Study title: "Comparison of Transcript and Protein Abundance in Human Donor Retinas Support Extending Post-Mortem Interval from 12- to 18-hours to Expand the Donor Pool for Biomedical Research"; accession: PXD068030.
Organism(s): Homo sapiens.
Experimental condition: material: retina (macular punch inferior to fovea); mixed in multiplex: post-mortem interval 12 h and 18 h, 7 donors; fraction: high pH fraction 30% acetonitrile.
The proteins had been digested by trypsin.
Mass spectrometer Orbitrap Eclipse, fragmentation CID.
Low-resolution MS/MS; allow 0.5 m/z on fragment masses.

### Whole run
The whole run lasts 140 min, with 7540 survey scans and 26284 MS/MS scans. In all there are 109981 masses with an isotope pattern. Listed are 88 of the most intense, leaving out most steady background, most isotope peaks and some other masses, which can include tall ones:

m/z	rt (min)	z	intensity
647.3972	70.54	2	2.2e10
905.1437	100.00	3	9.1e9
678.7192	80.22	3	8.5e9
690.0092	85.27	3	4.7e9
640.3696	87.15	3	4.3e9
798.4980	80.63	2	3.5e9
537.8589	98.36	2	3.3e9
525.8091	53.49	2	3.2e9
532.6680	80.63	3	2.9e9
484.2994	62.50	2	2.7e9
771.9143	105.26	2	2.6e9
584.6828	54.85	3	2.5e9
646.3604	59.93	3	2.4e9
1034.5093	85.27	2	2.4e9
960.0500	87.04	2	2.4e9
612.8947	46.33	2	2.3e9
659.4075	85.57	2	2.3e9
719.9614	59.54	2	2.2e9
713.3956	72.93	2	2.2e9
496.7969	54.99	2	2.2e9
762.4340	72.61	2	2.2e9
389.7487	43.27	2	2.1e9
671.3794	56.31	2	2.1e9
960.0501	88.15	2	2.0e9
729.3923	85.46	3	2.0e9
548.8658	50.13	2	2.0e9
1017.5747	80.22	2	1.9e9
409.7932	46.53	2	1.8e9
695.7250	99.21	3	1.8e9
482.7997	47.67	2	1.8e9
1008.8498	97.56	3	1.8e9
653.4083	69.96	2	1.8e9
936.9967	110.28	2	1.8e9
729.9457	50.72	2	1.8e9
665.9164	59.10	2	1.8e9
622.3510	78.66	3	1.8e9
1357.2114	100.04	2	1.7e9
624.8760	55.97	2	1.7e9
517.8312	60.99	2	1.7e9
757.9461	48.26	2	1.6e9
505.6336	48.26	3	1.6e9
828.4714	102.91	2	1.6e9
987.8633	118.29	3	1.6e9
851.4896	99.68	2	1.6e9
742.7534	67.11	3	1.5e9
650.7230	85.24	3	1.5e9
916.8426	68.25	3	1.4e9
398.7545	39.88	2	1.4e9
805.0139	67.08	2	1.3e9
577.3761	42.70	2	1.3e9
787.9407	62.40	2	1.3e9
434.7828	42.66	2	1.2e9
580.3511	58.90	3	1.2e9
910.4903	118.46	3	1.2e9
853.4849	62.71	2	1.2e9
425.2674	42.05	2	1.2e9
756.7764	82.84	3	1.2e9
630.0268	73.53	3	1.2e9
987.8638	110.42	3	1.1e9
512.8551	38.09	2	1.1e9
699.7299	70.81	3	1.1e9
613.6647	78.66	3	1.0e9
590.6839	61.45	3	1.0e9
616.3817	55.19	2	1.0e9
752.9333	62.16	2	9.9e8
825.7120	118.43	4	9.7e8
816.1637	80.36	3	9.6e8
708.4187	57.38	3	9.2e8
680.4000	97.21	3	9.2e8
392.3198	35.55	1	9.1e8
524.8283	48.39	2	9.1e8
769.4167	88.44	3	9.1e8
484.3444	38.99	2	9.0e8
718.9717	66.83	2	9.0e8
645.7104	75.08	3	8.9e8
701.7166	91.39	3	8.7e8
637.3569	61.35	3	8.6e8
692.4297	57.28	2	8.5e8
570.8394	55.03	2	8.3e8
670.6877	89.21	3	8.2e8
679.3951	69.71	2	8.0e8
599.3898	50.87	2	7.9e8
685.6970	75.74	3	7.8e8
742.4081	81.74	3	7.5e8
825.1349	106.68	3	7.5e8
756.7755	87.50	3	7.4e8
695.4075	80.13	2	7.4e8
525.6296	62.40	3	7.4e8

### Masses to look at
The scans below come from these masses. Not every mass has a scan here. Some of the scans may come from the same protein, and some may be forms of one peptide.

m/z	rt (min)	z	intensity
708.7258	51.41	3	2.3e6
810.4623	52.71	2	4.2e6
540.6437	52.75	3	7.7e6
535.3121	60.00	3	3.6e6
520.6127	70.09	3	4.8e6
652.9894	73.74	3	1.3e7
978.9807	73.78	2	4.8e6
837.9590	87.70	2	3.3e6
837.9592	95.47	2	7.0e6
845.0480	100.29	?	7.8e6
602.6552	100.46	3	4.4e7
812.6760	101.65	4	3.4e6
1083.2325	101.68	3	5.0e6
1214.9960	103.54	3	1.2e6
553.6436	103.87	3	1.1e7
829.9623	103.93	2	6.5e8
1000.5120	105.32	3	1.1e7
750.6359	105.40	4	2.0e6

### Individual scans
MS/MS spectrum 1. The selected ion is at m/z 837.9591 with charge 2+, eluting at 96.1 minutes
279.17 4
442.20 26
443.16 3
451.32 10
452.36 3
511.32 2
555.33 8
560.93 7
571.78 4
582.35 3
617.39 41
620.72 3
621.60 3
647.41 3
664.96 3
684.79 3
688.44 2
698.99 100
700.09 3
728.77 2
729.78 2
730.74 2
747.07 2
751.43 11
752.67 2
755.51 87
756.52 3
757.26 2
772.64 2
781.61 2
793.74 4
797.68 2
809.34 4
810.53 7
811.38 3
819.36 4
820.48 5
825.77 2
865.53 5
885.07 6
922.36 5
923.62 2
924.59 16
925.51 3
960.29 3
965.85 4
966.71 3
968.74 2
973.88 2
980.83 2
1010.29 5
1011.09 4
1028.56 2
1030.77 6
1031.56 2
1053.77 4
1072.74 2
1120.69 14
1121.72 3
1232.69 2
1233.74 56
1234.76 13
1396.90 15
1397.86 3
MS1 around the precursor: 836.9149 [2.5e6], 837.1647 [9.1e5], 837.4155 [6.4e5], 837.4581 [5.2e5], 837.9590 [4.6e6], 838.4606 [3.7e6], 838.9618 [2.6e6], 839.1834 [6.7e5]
Leading candidate: [+304.2071]-SAAIYNPVIYIM[+15.9949] (99%)
Source protein: Rhodopsin (RHO, P08100)
Peak annotations:
y2 +IM[+15.9949] 279.17
y3 +Y 442.20
y4 +I 555.33
y6 +PV 751.43
y7 +N 865.53
y8 +Y 1028.56
b4 647.41
b5 +Y 810.53
b6 +N 924.59
b8 +PV 1120.69
b9 +I 1233.74
b10 +Y 1396.90
y3 M+1 443.16
b5 M+1 811.38
b6 M+1 925.51
b8 M+1 1121.72
b9 M+1 1234.76
b10 M+1 1397.86

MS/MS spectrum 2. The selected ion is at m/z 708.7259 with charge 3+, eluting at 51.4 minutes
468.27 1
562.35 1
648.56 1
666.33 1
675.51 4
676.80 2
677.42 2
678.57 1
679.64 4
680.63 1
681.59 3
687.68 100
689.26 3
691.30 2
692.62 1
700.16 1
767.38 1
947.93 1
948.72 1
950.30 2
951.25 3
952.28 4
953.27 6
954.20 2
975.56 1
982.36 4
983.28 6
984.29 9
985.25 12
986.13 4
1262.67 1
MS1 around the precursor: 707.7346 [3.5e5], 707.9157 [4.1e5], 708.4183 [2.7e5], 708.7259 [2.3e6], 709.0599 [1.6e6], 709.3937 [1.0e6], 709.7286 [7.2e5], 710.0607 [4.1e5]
Leading candidate: [+304.2071]-YVVVC[+57.0215]K[+304.2071]PM[+15.9949]SNFR (90%)
Source protein: Rhodopsin (RHO, P08100)
Peak annotations:
y6 767.38
b6^2 679.64

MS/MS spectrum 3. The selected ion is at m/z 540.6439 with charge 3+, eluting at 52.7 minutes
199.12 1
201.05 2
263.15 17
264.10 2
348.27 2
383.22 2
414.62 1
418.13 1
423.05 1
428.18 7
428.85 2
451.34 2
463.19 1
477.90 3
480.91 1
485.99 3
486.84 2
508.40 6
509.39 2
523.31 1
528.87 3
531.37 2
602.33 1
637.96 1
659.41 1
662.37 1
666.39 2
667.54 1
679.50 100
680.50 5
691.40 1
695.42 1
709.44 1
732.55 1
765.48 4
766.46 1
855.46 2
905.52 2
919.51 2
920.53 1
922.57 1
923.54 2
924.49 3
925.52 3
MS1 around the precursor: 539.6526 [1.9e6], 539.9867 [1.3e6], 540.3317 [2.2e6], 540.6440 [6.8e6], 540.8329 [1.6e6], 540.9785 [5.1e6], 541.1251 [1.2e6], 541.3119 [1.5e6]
Leading candidate: [+304.2071]-YVVVC[+57.0215]K[+304.2071]PM[+15.9949] (98%)
Source protein: Rhodopsin (RHO, P08100)
Peak annotations:
y2 +PM[+15.9949] 263.15
y4^2 +C[+57.0215]K[+304.2071] 428.18
y5^2 +V 477.90
b3 +[+304.2071]-YVV 666.39
b4 +V 765.48
b5 +C[+57.0215] 925.52
b6^2 +K[+304.2071] 679.50
b3 M+1 667.54
b4 M+1 766.46

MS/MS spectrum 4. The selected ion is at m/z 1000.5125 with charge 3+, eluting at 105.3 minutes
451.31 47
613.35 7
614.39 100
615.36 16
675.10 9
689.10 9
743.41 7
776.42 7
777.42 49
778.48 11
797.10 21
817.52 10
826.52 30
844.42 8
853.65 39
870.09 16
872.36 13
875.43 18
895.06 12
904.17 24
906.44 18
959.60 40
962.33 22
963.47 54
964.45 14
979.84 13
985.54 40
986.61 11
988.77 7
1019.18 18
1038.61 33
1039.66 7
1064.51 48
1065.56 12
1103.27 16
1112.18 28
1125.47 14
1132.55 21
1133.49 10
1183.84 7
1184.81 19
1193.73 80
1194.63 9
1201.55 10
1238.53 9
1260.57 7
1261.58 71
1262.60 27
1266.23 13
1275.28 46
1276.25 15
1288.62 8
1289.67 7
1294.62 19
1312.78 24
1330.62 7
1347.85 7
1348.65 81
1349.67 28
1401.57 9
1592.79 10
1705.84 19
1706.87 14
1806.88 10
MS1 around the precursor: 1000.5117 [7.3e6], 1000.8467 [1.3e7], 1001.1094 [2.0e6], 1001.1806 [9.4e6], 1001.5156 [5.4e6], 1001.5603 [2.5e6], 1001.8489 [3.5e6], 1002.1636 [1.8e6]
Leading candidate: [+304.2071]-FYQEIFESPFLTETGEYYK[+304.2071] (99%)
Source protein: Cullin-2 (CUL2, Q13617)
Peak annotations:
y1 +K[+304.2071] 451.31
y2 +Y 614.39
y3 +Y 777.42
y4 +E 906.44
y5 +G 963.47
y6 +T 1064.51
y8 +TE 1294.62
y11^2 +PFL 826.52
y12^2 +S 870.09
b3 +[+304.2071]-FYQ 743.41
b4 +E 872.36
b5 +I 985.54
b6 +F 1132.55
b7 +E 1261.58
b8 +S 1348.65
b10 +PF 1592.79
b10^2 797.10
b11 +L 1705.84
b11^2 853.65
b12 +T 1806.88
b12^2 904.17
b14^2 +ET 1019.18
b16^2 +GE 1112.18
b18^2 +YY 1275.28
y11-18^2 817.52
b8-18 1330.62
b12-18^2 895.06
b13-18^2 959.60
b15-18^2 1038.61
b16-18^2 1103.27
a4 or b11-18^2 844.42
b18-18^2 or y18-17^2 1266.23
y3 M+1 778.48
y5 M+1 964.45
b5 M+1 986.61
y6 M+1 1065.56
b6 M+1 1133.49
b7 M+1 1262.60
b8 M+1 1349.67
b11 M+1 1706.87

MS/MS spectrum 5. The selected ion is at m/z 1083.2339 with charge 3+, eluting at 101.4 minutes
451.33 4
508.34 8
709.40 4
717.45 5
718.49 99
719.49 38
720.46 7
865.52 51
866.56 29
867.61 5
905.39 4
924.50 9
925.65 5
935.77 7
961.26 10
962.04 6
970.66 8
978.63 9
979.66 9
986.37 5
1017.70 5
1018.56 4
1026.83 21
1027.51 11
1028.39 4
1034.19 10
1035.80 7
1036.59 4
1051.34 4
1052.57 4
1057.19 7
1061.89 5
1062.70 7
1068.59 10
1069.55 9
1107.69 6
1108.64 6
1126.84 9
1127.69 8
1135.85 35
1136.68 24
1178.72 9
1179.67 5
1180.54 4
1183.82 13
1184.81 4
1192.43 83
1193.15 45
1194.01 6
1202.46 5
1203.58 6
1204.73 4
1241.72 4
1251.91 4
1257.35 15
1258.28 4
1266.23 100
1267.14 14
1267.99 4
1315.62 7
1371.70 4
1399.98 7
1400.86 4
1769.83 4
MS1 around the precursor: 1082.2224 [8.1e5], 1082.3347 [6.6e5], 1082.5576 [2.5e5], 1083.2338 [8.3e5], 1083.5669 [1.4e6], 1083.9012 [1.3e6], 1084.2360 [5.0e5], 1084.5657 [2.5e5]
Leading candidate: [+304.2071]-EQFSQGSPSNC[+57.0215]LETSLAEIFPLGK[+304.2071] (90%)
Source protein: Fructose-2,6-bisphosphatase TIGAR (TIGAR, Q9NQ88)
Peak annotations:
y1 +K[+304.2071] 451.33
y2 +G 508.34
y4 +PL 718.49
y5 +F 865.52
y6 +I 978.63
y7 +E 1107.69
y8 +A 1178.72
b3 +[+304.2071]-EQF 709.40
b5 +SQ 924.50
b7 +GS 1068.59
b18^2 1135.85
b19^2 +I 1192.43
b16-18^2 1026.83
b18-18^2 1126.84
y4 M+1 719.49
y5 M+1 866.56
b5 M+1 925.65
b7 M+1 1069.55
y8 M+1 1179.67

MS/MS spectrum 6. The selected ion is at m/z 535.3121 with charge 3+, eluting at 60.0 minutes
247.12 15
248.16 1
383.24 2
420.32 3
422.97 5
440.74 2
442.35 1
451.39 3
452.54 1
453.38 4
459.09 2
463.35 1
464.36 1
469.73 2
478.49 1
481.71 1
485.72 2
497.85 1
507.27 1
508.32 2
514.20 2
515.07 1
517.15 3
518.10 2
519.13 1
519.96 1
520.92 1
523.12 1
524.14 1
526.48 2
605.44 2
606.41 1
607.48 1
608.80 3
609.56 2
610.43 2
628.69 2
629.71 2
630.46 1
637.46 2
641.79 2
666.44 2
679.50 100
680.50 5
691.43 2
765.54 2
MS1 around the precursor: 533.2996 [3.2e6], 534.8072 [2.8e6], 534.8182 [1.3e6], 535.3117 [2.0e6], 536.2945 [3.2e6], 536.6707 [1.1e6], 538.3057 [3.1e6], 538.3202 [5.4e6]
Relative to scan 3, this peptide measures about 16.00 Da lighter. Shared peaks include that scan's b3. Shifted by that mass, divided by the ion's charge: that scan's y2 to 247.12, y4^2 to 420.32.
Leading candidate: [+304.2071]-YVVVC[+57.0215]K[+304.2071]PM (98%)
Source protein: Rhodopsin (RHO, P08100)
Peak annotations:
y2 +PM 247.12
y4^2 +C[+57.0215]K[+304.2071] 420.32
b3 +[+304.2071]-YVV 666.44
y3 or b6^2 679.50

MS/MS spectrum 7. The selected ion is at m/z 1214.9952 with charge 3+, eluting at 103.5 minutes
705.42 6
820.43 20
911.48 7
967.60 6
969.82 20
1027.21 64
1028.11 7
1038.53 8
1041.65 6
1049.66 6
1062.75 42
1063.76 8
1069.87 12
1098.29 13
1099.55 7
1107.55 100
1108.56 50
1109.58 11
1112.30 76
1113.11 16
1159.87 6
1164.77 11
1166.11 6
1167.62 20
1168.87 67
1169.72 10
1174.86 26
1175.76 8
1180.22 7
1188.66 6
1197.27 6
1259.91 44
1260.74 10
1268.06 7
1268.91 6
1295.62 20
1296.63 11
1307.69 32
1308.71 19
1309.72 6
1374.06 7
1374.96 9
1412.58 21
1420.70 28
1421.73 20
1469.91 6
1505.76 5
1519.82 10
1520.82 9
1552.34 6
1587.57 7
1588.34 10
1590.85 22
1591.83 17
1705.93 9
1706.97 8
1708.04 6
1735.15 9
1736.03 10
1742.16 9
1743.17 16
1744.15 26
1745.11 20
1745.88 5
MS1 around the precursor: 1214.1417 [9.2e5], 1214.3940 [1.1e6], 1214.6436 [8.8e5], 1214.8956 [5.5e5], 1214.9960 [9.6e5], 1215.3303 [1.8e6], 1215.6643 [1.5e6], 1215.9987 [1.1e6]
Leading candidate: [+304.2071]-SLAEDFAEQPIK[+304.2071]DAVITVPVFFNQAER (99%)
Source protein: Hypoxia up-regulated protein 1 (HYOU1, Q9Y4L1)
Peak annotations:
y7 911.48
y9 +PV 1107.55
y11 +TV 1307.69
y12 +I 1420.70
y13 +V 1519.82
y14 +A 1590.85
y15 +D 1705.93
y16^2 +K[+304.2071] 1069.87
y18^2 +PI 1174.86
y22^2 1412.58
y23^2 +D 1469.91
b4 705.42
b5 +D 820.43
b6 +F 967.60
b7 +A 1038.53
b8 +E 1167.62
b9 +Q 1295.62
b11 +PI 1505.76
b12^2 +K[+304.2071] 969.82
b13^2 +D 1027.21
b14^2 +A 1062.75
b15^2 +V 1112.30
b16^2 +I 1168.87
b26^2 1735.15
y10-18 1188.66
b16-18^2 1159.87
b18-18^2 1259.91
y9 M+1 1108.56
b9 M+1 1296.63
y11 M+1 1308.71
y12 M+1 1421.73
y13 M+1 1520.82
y14 M+1 1591.83
y15 M+1 1706.97

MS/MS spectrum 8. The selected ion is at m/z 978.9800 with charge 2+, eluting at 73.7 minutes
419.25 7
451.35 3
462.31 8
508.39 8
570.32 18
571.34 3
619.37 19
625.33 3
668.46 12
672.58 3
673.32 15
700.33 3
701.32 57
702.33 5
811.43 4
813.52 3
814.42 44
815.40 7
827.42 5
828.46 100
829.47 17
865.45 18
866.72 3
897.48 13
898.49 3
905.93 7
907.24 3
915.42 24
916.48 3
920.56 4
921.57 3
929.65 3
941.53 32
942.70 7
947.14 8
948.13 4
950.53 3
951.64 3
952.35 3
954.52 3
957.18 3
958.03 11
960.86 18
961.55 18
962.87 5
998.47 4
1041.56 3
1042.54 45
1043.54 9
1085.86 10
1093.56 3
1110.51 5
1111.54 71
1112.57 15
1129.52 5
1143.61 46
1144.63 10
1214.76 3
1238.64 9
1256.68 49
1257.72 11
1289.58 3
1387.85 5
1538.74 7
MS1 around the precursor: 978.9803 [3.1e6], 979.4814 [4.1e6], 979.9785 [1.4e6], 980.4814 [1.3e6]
Leading candidate: [+304.2071]-NC[+47.9847]MLTTIC[+57.0215]C[+57.0215]GK[+304.2071] (90%)
Source protein: Rhodopsin (RHO, P08100)
Peak annotations:
y1 +K[+304.2071] 451.35
y2 +G 508.39
y3 +C[+57.0215] 668.46
y4 +C[+57.0215] 828.46
y5 +I 941.53
y6 +T 1042.54
y7 +T 1143.61
y8 +L 1256.68
y9 +M 1387.85
y10 +C[+47.9847] 1538.74
b1 +[+304.2071]-N 419.25
b2 +C[+47.9847] 570.32
b3 +M 701.32
b4 +L 814.42
b5 +T 915.42
b7 +TI 1129.52
b8 +C[+57.0215] 1289.58
y4-17 811.43
y8-18 1238.64
b5-18 897.48
b6-18 998.47
b7-18 1111.54
a3 673.32
b2 M+1 571.34
b3 M+1 702.33
b4 M+1 815.40
y4 M+1 829.47
b5 M+1 916.48
y5 M+1 942.70
y6 M+1 1043.54
y7 M+1 1144.63
y8 M+1 1257.72

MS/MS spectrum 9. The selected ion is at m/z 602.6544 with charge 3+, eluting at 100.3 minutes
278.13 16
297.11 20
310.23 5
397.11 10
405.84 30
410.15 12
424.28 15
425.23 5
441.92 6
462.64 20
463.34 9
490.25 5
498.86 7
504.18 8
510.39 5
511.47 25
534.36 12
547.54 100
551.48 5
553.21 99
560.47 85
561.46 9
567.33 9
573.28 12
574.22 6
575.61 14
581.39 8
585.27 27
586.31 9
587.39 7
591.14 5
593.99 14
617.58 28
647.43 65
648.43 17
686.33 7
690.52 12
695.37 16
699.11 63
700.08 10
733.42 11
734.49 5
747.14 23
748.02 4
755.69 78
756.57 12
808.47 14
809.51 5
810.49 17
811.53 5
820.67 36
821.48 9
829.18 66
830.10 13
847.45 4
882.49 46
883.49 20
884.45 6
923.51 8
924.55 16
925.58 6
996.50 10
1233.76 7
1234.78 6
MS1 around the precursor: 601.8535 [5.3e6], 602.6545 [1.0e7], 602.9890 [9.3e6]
Relative to scan 1, this peptide measures about 131.04 Da heavier. The peaks in common include scan 1's b4, b5, b6 and b9. Moved by the same mass: that scan's y2 to 410.15 (y3 here), y3 to 573.28 (y4 here), y4 to 686.33 (y5 here), y6 to 882.49 (y7 here), y7 to 996.50 (y8 here).
Leading candidate: [+304.2071]-SAAIYNPVIYIM[+15.9949]M (65%); else [+304.2071]-SAAIYNPVIYIMM[+15.9949] (20%)
These differ only in where the modification sits.
Source protein: Rhodopsin (RHO, P08100)
Peak annotations, assuming the first:
y2 +M[+15.9949]M 297.11
y3 +I 410.15
y4 +Y 573.28
y5 +I 686.33
y7 +PV 882.49
y8 +N 996.50
b2 +[+304.2071]-SA 463.34
b3 +A 534.36
b4 +I 647.43
b5 +Y 810.49
b5^2 405.84
b6 +N 924.55
b6^2 462.64
b7^2 +P 511.47
b9 +VI 1233.76
b9^2 617.58
b10^2 +Y 699.11
b11^2 +I 755.69
b12^2 +M[+15.9949] 829.18
y4 M+1 574.22
b4 M+1 648.43
b5 M+1 811.53
y7 M+1 883.49
b6 M+1 925.58
b9 M+1 1234.78

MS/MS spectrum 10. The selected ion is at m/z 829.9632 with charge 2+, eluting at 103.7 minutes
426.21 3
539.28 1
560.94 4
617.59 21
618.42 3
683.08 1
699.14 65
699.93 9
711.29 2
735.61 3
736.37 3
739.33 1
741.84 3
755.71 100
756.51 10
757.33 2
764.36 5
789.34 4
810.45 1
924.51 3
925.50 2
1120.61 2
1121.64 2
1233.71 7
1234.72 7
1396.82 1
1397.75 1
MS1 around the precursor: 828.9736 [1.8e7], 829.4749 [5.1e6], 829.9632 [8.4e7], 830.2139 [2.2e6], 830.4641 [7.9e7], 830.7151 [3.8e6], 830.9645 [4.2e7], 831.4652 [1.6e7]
Compared with scan 1, this peptide measures about 15.99 Da lighter. Recurring here: that scan's b5, b6, b8, b9 and b10. Shifted by that mass: scan 1's y3 to 426.21, y4 to 539.28.
Leading candidate: [+304.2071]-SAAIYNPVIYIM (90%)
Source protein: Rhodopsin (RHO, P08100)
Peak annotations:
y3 +YIM 426.21
y4 +I 539.28
b5 810.45
b6 +N 924.51
b8 +PV 1120.61
b9 +I 1233.71
b10 +Y 1396.82
b6 M+1 925.50
b8 M+1 1121.64
b9 M+1 1234.72
b10 M+1 1397.75

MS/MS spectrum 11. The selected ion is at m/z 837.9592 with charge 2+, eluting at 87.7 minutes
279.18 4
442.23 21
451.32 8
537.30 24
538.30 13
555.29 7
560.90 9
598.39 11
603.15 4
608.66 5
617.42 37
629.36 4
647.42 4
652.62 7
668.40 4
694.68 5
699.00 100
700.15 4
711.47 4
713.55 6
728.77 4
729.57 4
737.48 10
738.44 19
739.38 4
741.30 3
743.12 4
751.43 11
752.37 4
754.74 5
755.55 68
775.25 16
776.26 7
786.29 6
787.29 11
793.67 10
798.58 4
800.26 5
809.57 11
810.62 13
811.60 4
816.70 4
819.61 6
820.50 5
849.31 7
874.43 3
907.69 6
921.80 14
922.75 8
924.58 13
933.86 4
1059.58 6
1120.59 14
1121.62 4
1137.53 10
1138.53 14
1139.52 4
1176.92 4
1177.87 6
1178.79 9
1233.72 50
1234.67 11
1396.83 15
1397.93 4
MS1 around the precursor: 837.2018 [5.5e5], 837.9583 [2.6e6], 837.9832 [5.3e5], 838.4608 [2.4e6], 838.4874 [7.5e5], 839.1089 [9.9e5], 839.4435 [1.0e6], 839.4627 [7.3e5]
Same precursor as scan 1, but 8 min earlier. Shared peaks include that scan's b6, b8, b9, b10, y2, y3, y4 and y6.
Leading candidate: [+304.2071]-SAAIYNPVIYIM[+15.9949] (99%)
Source protein: Rhodopsin (RHO, P08100)
Peak annotations:
y2 +IM[+15.9949] 279.18
y3 +Y 442.23
y4 +I 555.29
y6 +PV 751.43
b4 647.42
b5 +Y 810.62
b6 +N 924.58
b8 +PV 1120.59
b9 +I 1233.72
b10 +Y 1396.83
y4-18 537.30
b4-18 629.36
y6 M+1 752.37
b5 M+1 811.60
b8 M+1 1121.62
b9 M+1 1234.67
b10 M+1 1397.93

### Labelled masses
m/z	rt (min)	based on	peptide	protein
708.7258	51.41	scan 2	[+304.2071]-YVVVC[+57.0215]K[+304.2071]PM[+15.9949]SNFR	RHO
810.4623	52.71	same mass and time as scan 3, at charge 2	[+304.2071]-YVVVC[+57.0215]K[+304.2071]PM[+15.9949]	RHO
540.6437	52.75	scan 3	[+304.2071]-YVVVC[+57.0215]K[+304.2071]PM[+15.9949]	RHO
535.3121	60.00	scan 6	[+304.2071]-YVVVC[+57.0215]K[+304.2071]PM	RHO
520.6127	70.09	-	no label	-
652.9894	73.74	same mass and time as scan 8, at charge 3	[+304.2071]-NC[+47.9847]MLTTIC[+57.0215]C[+57.0215]GK[+304.2071]	RHO
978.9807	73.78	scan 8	[+304.2071]-NC[+47.9847]MLTTIC[+57.0215]C[+57.0215]GK[+304.2071]	RHO
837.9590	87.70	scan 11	[+304.2071]-SAAIYNPVIYIM[+15.9949]	RHO
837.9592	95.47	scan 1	[+304.2071]-SAAIYNPVIYIM[+15.9949]	RHO
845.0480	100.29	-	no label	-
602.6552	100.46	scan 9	[+304.2071]-SAAIYNPVIYIM[+15.9949]M (site uncertain)	RHO
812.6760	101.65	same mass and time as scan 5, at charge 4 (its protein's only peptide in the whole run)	[+304.2071]-EQFSQGSPSNC[+57.0215]LETSLAEIFPLGK[+304.2071]	TIGAR (rests on one peptide)
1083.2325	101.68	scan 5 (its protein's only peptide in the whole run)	[+304.2071]-EQFSQGSPSNC[+57.0215]LETSLAEIFPLGK[+304.2071]	TIGAR (rests on one peptide)
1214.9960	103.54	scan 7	[+304.2071]-SLAEDFAEQPIK[+304.2071]DAVITVPVFFNQAER	HYOU1
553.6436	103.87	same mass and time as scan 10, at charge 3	[+304.2071]-SAAIYNPVIYIM	RHO
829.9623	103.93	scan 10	[+304.2071]-SAAIYNPVIYIM	RHO
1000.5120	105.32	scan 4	[+304.2071]-FYQEIFESPFLTETGEYYK[+304.2071]	CUL2
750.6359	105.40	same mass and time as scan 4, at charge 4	[+304.2071]-FYQEIFESPFLTETGEYYK[+304.2071]	CUL2

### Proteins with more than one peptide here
- Scans 1, 2, 3, 6, 8, 9, 10 and 11: 5 peptides of Rhodopsin (RHO, P08100). These scans cover residues 136-147, 297-309 and 315-325 of its 348 residues.